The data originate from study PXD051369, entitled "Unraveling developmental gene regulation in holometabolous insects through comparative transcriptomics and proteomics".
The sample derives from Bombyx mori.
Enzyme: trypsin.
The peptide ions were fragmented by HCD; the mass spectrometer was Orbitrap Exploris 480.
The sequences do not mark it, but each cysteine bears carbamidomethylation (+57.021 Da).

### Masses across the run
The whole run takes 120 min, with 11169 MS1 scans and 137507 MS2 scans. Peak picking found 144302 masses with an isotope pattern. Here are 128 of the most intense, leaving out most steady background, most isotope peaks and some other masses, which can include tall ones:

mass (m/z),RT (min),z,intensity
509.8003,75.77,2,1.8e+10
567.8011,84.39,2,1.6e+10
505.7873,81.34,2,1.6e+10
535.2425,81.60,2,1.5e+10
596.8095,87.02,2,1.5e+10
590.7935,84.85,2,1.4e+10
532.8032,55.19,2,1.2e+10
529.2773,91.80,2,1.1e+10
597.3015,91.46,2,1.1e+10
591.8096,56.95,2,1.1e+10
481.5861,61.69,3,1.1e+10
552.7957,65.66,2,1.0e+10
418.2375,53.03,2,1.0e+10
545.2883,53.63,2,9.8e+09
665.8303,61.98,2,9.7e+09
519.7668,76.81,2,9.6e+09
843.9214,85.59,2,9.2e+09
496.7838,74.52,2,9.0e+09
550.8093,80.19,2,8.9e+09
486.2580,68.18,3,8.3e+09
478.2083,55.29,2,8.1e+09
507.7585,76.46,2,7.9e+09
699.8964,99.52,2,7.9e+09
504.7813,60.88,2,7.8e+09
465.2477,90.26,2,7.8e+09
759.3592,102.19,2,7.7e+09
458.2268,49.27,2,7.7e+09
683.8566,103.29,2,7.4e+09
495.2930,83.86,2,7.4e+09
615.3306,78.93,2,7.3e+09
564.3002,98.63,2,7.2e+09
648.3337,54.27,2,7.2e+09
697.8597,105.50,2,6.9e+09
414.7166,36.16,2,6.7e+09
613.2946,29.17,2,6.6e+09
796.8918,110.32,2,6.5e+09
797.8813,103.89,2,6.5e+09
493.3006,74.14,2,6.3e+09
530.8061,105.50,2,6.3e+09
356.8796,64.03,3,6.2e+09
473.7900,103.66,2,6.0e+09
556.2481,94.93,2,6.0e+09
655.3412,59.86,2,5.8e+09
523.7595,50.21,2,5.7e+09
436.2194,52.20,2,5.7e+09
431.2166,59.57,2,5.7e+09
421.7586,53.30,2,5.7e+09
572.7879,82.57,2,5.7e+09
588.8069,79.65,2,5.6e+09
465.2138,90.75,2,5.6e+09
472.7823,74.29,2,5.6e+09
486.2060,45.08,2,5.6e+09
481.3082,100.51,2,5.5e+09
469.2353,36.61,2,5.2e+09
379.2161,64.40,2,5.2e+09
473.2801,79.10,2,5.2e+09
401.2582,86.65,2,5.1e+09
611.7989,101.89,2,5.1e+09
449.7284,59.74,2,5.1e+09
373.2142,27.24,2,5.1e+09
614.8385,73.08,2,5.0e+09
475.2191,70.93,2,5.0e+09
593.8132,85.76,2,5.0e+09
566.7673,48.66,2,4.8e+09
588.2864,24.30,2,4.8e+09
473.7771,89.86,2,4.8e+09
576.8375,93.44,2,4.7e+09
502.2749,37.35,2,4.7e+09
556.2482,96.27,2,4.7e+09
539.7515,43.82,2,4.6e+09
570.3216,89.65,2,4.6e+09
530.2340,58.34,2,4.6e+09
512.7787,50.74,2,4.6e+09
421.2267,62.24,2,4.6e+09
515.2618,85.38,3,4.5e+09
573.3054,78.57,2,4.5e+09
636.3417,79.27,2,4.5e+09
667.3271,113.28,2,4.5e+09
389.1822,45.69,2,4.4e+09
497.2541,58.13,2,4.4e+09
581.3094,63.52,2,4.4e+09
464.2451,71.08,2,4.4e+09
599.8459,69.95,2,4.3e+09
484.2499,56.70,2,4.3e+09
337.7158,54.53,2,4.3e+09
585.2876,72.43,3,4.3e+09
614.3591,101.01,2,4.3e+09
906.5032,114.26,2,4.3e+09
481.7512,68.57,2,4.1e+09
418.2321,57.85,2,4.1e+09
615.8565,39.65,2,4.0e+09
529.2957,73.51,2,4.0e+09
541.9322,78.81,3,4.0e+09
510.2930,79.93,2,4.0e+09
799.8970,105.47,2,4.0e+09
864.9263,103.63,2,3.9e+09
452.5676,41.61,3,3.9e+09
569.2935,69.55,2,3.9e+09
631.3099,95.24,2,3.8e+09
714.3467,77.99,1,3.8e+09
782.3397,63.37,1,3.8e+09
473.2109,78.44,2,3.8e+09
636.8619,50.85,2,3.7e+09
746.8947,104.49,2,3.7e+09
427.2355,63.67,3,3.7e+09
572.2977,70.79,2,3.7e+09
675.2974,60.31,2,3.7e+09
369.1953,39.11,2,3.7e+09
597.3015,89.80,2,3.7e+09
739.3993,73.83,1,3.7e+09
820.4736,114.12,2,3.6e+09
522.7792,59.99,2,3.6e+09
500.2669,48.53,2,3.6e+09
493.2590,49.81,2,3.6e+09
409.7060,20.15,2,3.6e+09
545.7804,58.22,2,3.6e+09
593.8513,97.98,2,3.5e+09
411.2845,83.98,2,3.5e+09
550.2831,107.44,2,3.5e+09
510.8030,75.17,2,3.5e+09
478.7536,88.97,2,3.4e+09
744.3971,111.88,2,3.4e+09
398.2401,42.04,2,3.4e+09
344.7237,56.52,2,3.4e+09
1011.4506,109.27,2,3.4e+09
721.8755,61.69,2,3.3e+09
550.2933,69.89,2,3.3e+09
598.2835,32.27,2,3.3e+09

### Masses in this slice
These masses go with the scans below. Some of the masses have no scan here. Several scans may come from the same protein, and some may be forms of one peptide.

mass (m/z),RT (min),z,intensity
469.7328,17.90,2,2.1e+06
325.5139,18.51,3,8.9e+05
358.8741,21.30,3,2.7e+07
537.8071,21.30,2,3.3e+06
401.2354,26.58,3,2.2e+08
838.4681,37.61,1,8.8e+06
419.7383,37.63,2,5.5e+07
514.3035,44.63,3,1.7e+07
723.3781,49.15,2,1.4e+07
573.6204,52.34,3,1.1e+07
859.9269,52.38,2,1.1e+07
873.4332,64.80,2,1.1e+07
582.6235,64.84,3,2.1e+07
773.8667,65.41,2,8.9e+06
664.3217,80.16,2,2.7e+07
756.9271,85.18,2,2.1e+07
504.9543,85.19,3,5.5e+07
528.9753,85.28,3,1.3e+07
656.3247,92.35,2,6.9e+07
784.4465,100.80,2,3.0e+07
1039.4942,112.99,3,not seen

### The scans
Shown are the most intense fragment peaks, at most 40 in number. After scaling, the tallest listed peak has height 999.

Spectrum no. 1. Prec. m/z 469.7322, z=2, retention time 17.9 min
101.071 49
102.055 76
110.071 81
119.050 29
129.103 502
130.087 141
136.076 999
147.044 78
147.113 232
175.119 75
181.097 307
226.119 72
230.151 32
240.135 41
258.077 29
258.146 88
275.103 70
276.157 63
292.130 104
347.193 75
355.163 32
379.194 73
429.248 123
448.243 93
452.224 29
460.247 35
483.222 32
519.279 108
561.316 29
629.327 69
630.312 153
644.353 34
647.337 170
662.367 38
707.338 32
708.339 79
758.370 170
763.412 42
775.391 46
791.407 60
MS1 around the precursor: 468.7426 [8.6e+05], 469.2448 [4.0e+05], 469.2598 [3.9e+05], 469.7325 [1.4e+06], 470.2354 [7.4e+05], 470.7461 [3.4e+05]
Potential peptides:
1. YQQATAEK - secure
Matched peaks: [(136.076, "immonium Y"), (129.103, "y1-H2O"), (147.113, "y1"), (647.337, "y6"), (758.370, "y7-NH3"), (630.312, "y6-NH3"), (130.087, "y1-NH3"), (519.279, "y5"), (292.130, "b2"), (448.243, "y4"), (258.146, "y2-H2O"), (102.055, "immonium E"), (347.193, "y3"), (379.194, "y7-H2O²⁺"), (275.103, "b2-NH3"), (629.327, "y6-H2O"), (276.157, "y2"), (101.071, "immonium Q"), (775.391, "y7")]

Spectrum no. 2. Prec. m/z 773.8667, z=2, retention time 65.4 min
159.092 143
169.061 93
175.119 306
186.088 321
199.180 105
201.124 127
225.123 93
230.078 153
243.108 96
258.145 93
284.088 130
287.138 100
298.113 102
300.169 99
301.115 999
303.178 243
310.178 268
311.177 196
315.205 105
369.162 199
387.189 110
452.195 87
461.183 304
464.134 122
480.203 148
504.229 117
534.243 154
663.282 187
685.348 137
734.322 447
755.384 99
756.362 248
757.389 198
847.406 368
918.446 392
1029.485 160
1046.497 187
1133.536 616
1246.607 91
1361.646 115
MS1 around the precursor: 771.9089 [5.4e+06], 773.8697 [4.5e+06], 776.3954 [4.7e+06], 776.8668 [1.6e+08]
Potential peptides:
1. ANDLSQALAEEEEK - secure
Matched peaks: [(301.115, "b3"), (1133.536, "y10"), (734.322, "y6"), (918.446, "y8"), (847.406, "y7"), (186.088, "b2"), (663.282, "y5"), (1046.497, "y9"), (1029.485, "y9-NH3"), (534.243, "y4"), (230.078, "internal-ND"), (284.088, "b3-NH3"), (201.124, "internal-LS"), (1361.646, "y12"), (387.189, "y3-H2O"), (287.138, "internal-SQA"), (258.145, "y2-H2O"), (169.061, "b2-NH3"), (1246.607, "y11")]

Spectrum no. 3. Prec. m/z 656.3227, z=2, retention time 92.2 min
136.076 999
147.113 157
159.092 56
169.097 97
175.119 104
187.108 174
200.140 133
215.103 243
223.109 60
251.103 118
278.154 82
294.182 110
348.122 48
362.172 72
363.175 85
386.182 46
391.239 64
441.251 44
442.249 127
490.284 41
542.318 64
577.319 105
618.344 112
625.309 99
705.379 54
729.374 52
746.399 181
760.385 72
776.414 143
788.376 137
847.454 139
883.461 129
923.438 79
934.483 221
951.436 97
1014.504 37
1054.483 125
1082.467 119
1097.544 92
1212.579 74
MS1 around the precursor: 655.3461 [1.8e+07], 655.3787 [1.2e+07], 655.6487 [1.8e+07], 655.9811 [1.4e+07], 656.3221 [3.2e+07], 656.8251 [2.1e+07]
Potential peptides:
1. VDYSAAQWLMK - secure
Matched peaks: [(136.076, "immonium Y"), (215.103, "b2"), (934.483, "y8"), (187.108, "a2"), (147.113, "y1"), (776.414, "y6"), (847.454, "y7"), (251.103, "internal-YS"), (577.319, "y4"), (1097.544, "y9"), (278.154, "y2"), (1212.579, "y10"), (391.239, "y3"), (223.109, "internal-YS-CO"), (159.092, "immonium W"), (705.379, "y5"), (386.182, "internal-AQW")]

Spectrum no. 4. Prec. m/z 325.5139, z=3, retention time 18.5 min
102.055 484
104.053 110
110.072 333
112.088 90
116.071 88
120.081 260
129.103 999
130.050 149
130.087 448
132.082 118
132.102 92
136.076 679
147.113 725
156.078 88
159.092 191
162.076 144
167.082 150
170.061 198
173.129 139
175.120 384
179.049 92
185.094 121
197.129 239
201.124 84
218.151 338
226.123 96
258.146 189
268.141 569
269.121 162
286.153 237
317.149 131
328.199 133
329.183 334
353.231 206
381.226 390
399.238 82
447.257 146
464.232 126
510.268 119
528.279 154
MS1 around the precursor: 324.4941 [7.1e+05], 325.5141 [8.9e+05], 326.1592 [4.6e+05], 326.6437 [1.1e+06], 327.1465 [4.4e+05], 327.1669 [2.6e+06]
Potential peptides:
1. ERLETQAK - secure
Matched peaks: [(129.103, "y1-H2O"), (147.113, "y1"), (268.141, "b2-H2O"), (102.055, "a1"), (130.087, "y1-NH3"), (381.226, "b3-H2O"), (218.151, "y2"), (329.183, "y3-NH3"), (286.153, "b2"), (528.279, "b4"), (447.257, "y4"), (328.199, "y3-H2O"), (510.268, "b4-H2O"), (112.088, "immonium R-NH3"), (201.124, "y2-NH3"), (399.238, "b3")]

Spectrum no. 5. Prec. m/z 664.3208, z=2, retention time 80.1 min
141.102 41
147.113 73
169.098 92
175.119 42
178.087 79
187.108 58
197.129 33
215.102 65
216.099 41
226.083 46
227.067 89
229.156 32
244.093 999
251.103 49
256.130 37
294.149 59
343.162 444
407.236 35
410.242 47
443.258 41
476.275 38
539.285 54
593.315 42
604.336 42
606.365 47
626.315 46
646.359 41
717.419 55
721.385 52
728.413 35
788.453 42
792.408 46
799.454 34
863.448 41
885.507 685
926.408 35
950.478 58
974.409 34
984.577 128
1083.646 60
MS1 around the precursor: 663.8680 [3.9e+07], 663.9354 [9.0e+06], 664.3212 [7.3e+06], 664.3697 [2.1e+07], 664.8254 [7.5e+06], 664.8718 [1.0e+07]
Relative to scan 3, this peptide measures about 16.00 Da heavier. The peaks in common include scan 3's b2 and y1. Shifted by that mass: scan 3's y2 to 294.149, y3 to 407.236, y4 to 593.315, y5 to 721.385, y6 to 792.408.
Potential peptides:
1. VDYSAAQWLM(ox)K - probable
Matched peaks: [(147.113, "y1"), (215.102, "b2"), (294.149, "y2"), (950.478, "y8"), (187.108, "a2"), (721.385, "y5"), (792.408, "y6"), (593.315, "y4"), (863.448, "y7"), (728.413, "y6-CH4SO"), (407.236, "y3"), (799.454, "y7-CH4SO")]
Probably mixed in: DQVVPALQESLK (2+, m/z 663.87): b2 244.093, b3 343.162, y4 476.275, b5 539.285, y5 604.336, y6 717.419, y7 788.453, y8 885.507, y9 984.577, y10 1083.646

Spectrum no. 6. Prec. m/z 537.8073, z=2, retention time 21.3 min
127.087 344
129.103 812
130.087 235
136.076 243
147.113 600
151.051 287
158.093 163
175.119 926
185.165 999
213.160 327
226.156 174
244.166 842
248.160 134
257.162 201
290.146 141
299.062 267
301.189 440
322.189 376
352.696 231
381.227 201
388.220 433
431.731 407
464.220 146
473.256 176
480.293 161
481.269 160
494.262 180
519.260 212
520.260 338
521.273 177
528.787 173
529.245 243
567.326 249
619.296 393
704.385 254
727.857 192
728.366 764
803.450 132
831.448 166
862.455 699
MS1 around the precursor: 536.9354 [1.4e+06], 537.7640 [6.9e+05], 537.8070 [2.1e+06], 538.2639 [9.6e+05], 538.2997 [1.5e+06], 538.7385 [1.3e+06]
Potential peptides:
1. LVSAHSVHPK - secure
Matched peaks: [(185.165, "a2"), (244.166, "y2"), (129.103, "y1-H2O"), (862.455, "y8"), (147.113, "y1"), (431.731, "y8²⁺"), (213.160, "b2"), (704.385, "y6"), (567.326, "y5"), (130.087, "y1-NH3"), (352.696, "y6²⁺"), (381.227, "y3"), (226.156, "y2-H2O"), (831.448, "b8"), (480.293, "y4"), (481.269, "y9²⁺"), (803.450, "a8")]

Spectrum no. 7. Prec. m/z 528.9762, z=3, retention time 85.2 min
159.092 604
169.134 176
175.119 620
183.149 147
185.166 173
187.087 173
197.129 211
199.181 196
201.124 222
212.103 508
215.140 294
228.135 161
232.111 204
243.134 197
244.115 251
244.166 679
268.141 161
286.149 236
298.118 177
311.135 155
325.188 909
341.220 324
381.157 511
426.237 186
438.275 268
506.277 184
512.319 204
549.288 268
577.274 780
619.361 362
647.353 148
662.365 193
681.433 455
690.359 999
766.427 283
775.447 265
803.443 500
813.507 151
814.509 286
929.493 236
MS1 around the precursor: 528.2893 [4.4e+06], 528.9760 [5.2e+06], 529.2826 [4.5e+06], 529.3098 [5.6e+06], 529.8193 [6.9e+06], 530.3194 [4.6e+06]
Potential peptides:
1. QRYELLTPNIIPK - probable
Matched peaks: [(690.359, "b5"), (325.188, "internal-PNI"), (577.274, "b4"), (244.166, "y2"), (803.443, "b6"), (681.433, "y6"), (341.220, "y6²⁺"), (438.275, "internal-PNII"), (549.288, "b9-H2O²⁺"), (775.447, "a6"), (662.365, "a5"), (426.237, "internal-LTPN"), (268.141, "b2-NH3")]

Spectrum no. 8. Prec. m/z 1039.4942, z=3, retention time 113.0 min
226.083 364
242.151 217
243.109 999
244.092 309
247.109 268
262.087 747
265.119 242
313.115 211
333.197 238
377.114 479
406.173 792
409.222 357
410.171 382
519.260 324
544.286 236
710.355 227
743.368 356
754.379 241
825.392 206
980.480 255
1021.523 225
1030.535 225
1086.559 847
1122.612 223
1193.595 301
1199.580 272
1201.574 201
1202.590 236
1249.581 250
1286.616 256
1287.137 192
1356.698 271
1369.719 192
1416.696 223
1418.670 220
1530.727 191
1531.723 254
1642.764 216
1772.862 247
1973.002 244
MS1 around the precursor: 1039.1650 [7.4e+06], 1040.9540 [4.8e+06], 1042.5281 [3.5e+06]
Potential peptides:
1. NM(ox)DPLNENVVSLLQN(deam)SQDPFVCHIWK picked at isotope +2 - uncertain
2. NM(ox)DPLNENVVSLLQ(deam)NSQDPFVCHIWK picked at isotope +2 - outside chance
3. NM(ox)DPLNEN(deam)VVSLLQNSQDPFVCHIWK picked at isotope +2 - outside chance
4. NM(ox)DPLN(deam)ENVVSLLQNSQDPFVCHIWK picked at isotope +2 - outside chance
Matched peaks (first sequence): [(1086.559, "y8"), (262.087, "b2"), (377.114, "b3"), (410.171, "b4-CH4SO"), (743.368, "y5"), (1531.723, "y12"), (1772.862, "y14"), (754.379, "internal-PFVCHI"), (333.197, "y2"), (1416.696, "y11"), (1418.670, "y24-NH3²⁺"), (1642.764, "y13-NH3"), (313.115, "b3-CH4SO"), (825.392, "y6-NH3"), (1201.574, "y9")]

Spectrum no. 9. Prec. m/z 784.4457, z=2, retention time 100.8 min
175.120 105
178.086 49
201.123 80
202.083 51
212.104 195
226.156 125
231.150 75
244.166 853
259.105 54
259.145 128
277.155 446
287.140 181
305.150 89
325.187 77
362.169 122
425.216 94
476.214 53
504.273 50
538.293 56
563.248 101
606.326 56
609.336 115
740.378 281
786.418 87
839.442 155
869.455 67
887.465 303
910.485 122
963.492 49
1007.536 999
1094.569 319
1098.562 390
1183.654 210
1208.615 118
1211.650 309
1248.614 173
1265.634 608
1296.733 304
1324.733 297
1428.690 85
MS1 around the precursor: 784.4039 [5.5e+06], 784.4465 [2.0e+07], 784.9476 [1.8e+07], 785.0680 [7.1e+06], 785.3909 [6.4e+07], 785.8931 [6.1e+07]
Potential peptides:
1. (pyro)-QRYELLTPNIIPK - probable
Matched peaks: [(244.166, "y2"), (1098.562, "b9"), (1211.650, "b10"), (1296.733, "a11"), (887.465, "b7"), (1324.733, "b11"), (1183.654, "a10"), (226.156, "y2-H2O"), (786.418, "b6"), (325.187, "internal-PNI"), (869.455, "b7-H2O"), (606.326, "b10²⁺")]

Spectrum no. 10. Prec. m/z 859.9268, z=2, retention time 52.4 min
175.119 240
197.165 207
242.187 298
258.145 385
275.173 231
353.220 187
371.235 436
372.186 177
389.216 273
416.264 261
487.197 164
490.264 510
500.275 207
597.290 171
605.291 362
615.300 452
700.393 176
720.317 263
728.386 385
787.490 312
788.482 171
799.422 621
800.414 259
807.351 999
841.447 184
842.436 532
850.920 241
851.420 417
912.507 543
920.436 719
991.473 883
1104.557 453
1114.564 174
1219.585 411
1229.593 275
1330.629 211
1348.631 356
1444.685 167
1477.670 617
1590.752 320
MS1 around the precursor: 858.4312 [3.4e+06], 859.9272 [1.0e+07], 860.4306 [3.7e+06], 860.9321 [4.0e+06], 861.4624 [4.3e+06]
Potential peptides:
1. KLEEDLALSDDTNQK - secure
Matched peaks: [(807.351, "y7"), (991.473, "y9"), (920.436, "y8"), (799.422, "b7"), (1477.670, "y13"), (912.507, "b8"), (490.264, "y4"), (1104.557, "y10"), (615.300, "b5"), (851.420, "precursor-NH3²⁺"), (1219.585, "y11"), (728.386, "b6"), (258.145, "y2-NH3"), (605.291, "y5"), (1348.631, "y12"), (1590.752, "y14"), (242.187, "b2"), (1229.593, "b11"), (389.216, "y3"), (720.317, "y6"), (850.920, "precursor-H2O²⁺"), (275.173, "y2"), (500.275, "b4"), (353.220, "b3-H2O"), (372.186, "y3-NH3"), (700.393, "a6"), (1114.564, "b10"), (597.290, "b5-H2O"), (1444.685, "b13")]

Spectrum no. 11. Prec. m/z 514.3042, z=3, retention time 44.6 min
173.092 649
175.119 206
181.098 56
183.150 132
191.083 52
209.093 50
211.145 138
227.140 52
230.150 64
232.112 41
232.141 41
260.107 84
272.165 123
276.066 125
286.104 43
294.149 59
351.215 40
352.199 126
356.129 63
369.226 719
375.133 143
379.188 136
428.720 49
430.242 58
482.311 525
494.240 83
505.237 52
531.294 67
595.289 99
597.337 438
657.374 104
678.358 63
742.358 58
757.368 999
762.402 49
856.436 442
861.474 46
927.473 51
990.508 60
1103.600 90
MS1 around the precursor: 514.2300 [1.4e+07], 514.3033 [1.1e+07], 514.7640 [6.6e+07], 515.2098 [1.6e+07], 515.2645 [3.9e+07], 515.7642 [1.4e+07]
Potential peptides:
1. VKPLLEVTKQEEK - probable
Matched peaks: [(211.145, "b2-NH3"), (657.374, "y11²⁺"), (1103.600, "y9"), (990.508, "y8"), (762.402, "y6"), (861.474, "y7")]
Probably mixed in: TAVCDIPPR (2+, m/z 514.76): b2 173.092, y1 175.119, y3 369.226, y4 482.311, y5 597.337, y6 757.368, y7 856.436, y8 927.473

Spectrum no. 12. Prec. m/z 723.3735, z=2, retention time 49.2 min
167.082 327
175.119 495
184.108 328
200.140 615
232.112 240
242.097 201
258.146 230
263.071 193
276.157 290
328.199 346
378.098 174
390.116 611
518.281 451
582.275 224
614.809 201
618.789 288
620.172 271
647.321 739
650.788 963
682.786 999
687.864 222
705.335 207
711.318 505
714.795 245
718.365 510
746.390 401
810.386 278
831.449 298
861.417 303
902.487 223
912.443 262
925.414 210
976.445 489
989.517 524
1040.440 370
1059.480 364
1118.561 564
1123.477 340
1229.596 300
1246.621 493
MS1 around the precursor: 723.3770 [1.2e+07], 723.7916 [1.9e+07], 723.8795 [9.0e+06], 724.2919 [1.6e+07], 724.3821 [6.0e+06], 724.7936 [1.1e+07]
Potential peptides:
1. AKQESAIAELEEK - probable
Matched peaks: [(647.321, "y5"), (200.140, "b2"), (1118.561, "y10"), (989.517, "y9"), (718.365, "y6"), (1246.621, "y11"), (518.281, "y4"), (328.199, "b3"), (1229.596, "y11-NH3"), (831.449, "y7"), (276.157, "y2"), (258.146, "y2-H2O"), (902.487, "y8"), (687.864, "y12²⁺"), (614.809, "y11-H2O²⁺")]

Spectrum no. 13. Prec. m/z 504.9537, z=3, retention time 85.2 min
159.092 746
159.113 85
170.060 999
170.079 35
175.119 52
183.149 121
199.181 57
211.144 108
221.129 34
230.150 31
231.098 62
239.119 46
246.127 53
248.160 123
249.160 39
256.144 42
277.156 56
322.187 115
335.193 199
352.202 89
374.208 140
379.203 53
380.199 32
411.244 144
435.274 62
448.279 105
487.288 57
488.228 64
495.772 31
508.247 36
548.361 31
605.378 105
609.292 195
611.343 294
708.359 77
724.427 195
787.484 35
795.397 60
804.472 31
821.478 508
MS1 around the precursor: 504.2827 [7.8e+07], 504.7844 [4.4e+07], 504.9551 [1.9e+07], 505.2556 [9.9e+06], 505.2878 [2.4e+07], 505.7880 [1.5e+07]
Potential peptides:
1. IAHLLGLSVTEMTK - secure
Matched peaks: [(609.292, "y5"), (248.160, "y2"), (322.187, "b3"), (605.378, "b6"), (708.359, "y6"), (435.274, "b4"), (795.397, "y7"), (379.203, "y3"), (508.247, "y4"), (787.484, "b8-H2O"), (548.361, "b5"), (230.150, "y2-H2O")]
Probably mixed in: WPLYLSTK (2+, m/z 504.28): y3 335.193, y4 448.279, y5 611.343, y6 724.427, y7 821.478

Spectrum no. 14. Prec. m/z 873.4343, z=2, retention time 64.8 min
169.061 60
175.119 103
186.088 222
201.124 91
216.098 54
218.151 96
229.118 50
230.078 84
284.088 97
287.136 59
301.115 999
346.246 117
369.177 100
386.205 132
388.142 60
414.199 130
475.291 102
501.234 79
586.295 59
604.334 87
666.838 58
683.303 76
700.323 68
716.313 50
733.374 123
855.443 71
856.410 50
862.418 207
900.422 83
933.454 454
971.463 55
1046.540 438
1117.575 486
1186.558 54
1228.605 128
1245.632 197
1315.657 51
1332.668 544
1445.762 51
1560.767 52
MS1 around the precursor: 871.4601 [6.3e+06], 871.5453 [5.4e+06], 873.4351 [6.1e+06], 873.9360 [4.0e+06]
Compared with scan 2, this peptide measures about 199.14 Da heavier. Shared peaks include that scan's b2 and b3. Moved by the same mass: that scan's y4 to 733.374 (y6 here), y5 to 862.418 (y7 here), y6 to 933.454 (y8 here), y7 to 1046.540 (y9 here), y8 to 1117.575 (y10 here).
Potential peptides:
1. ANDLSQALAEEEEKAK - secure
Matched peaks: [(301.115, "b3"), (1332.668, "y12"), (1117.575, "y10"), (933.454, "y8"), (1046.540, "y9"), (186.088, "b2"), (862.418, "y7"), (1245.632, "y11"), (386.205, "a4"), (414.199, "b4"), (1228.605, "y11-NH3"), (733.374, "y6"), (346.246, "y3"), (475.291, "y4"), (284.088, "b3-NH3"), (218.151, "y2"), (201.124, "y2-NH3"), (604.334, "y5"), (230.078, "internal-ND"), (501.234, "b5"), (683.303, "b7-NH3"), (700.323, "b7"), (169.061, "b2-NH3"), (287.136, "internal-SQA"), (666.838, "y12²⁺"), (216.098, "internal-SQ"), (1560.767, "y14"), (1445.762, "y13"), (229.118, "internal-DL")]

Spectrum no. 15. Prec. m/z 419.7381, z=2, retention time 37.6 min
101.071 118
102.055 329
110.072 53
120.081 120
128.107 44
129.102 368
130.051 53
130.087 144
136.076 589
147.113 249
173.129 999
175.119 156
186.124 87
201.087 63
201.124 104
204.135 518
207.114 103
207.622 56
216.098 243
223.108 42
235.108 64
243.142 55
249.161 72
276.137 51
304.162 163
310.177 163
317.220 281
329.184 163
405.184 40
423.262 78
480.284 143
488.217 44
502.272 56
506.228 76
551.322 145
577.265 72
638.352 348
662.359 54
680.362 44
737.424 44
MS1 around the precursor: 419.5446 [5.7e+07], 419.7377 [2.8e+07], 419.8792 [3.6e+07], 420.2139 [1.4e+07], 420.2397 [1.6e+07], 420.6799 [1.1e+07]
Potential peptides:
1. TVSQLYK - secure
Matched peaks: [(173.129, "a2"), (136.076, "immonium Y"), (129.102, "y1-H2O"), (638.352, "y5"), (147.113, "y1"), (216.098, "internal-SQ"), (310.177, "y2"), (329.184, "internal-SQL"), (551.322, "y4"), (130.087, "y1-NH3"), (101.071, "immonium Q"), (201.124, "b2"), (423.262, "y3"), (737.424, "y6")]

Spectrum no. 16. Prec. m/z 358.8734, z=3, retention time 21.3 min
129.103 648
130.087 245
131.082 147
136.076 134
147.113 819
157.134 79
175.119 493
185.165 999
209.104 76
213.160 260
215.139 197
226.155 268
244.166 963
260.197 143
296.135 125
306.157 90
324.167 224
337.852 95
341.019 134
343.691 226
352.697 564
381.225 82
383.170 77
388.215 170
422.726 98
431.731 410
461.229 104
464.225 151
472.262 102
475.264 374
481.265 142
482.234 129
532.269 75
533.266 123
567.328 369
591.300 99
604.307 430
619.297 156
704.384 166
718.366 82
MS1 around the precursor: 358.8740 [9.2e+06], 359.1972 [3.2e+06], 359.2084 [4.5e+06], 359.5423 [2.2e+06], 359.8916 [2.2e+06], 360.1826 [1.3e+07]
Same neutral mass as scan 6, in a different charge state and at about the same time. Shared peaks include scan 6's y1, y2, y3, y5, y6, y6²⁺, y8²⁺ and y9²⁺.
Potential peptides:
1. LVSAHSVHPK - secure
Matched peaks: [(185.165, "a2"), (244.166, "y2"), (147.113, "y1"), (129.103, "y1-H2O"), (352.697, "y6²⁺"), (431.731, "y8²⁺"), (567.328, "y5"), (226.155, "y2-H2O"), (213.160, "b2"), (130.087, "y1-NH3"), (343.691, "y6-H2O²⁺"), (324.167, "internal-HSV"), (388.215, "y7²⁺"), (704.384, "y6"), (481.265, "y9²⁺"), (296.135, "internal-SAH"), (461.229, "internal-HSVH"), (472.262, "y9-H2O²⁺"), (422.726, "y8-H2O²⁺"), (306.157, "internal-HSV-H2O"), (381.225, "y3"), (383.170, "internal-SAHS"), (209.104, "internal-AH")]

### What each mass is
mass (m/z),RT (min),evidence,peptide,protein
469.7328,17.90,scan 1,YQQATAEK,"Myosin heavy chain, non-muscle (A0A8R2QZ55)"
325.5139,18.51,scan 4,ERLETQAK,"Myosin heavy chain, non-muscle (A0A8R2QZ55)"
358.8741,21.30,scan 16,LVSAHSVHPK,"Myosin heavy chain, non-muscle (A0A8R2QZ55)"
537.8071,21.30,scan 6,LVSAHSVHPK,"Myosin heavy chain, non-muscle (A0A8R2QZ55)"
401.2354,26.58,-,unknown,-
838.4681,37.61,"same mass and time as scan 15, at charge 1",TVSQLYK,"Myosin heavy chain, non-muscle (A0A8R2QZ55)"
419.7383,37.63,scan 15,TVSQLYK,"Myosin heavy chain, non-muscle (A0A8R2QZ55)"
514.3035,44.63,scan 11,VKPLLEVTKQEEK,"Myosin heavy chain, non-muscle (A0A8R2QZ55)"
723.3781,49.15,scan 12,AKQESAIAELEEK,"Myosin heavy chain, non-muscle (A0A8R2QZ55)"
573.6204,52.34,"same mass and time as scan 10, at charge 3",KLEEDLALSDDTNQK,"Myosin heavy chain, non-muscle (A0A8R2QZ55)"
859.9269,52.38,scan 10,KLEEDLALSDDTNQK,"Myosin heavy chain, non-muscle (A0A8R2QZ55)"
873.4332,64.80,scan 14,ANDLSQALAEEEEKAK,"Myosin heavy chain, non-muscle (A0A8R2QZ55)"
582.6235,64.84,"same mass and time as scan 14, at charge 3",ANDLSQALAEEEEKAK,"Myosin heavy chain, non-muscle (A0A8R2QZ55)"
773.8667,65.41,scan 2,ANDLSQALAEEEEK,"Myosin heavy chain, non-muscle (A0A8R2QZ55)"
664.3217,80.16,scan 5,VDYSAAQWLM(ox)K,"Myosin heavy chain, non-muscle (A0A8R2QZ55)"
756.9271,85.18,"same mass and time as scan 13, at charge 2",IAHLLGLSVTEMTK,"Myosin heavy chain, non-muscle (A0A8R2QZ55)"
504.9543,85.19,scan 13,IAHLLGLSVTEMTK,"Myosin heavy chain, non-muscle (A0A8R2QZ55)"
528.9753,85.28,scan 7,QRYELLTPNIIPK,"Myosin heavy chain, non-muscle (A0A8R2QZ55)"
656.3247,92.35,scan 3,VDYSAAQWLMK,"Myosin heavy chain, non-muscle (A0A8R2QZ55)"
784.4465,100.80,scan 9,(pyro)-QRYELLTPNIIPK,"Myosin heavy chain, non-muscle (A0A8R2QZ55)"
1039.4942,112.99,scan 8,NM(ox)DPLNENVVSLLQN(deam)SQDPFVCHIWK picked at isotope +2 (uncertain),"Myosin heavy chain, non-muscle (A0A8R2QZ55)"

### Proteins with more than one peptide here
- Scans 1, 2, 3, 4, 5, 6, 7, 8, 9, 10, 11, 12, 13, 14, 15 and 16: 13 peptides of Myosin heavy chain, non-muscle (A0A8R2QZ55). These scans cover residues 386-399, 555-564, 585-621, 649-655, 723-735, 838-850, 863-870, 879-886, 979-993, 1005-1020 and 1027-1039 of its 1970 residues.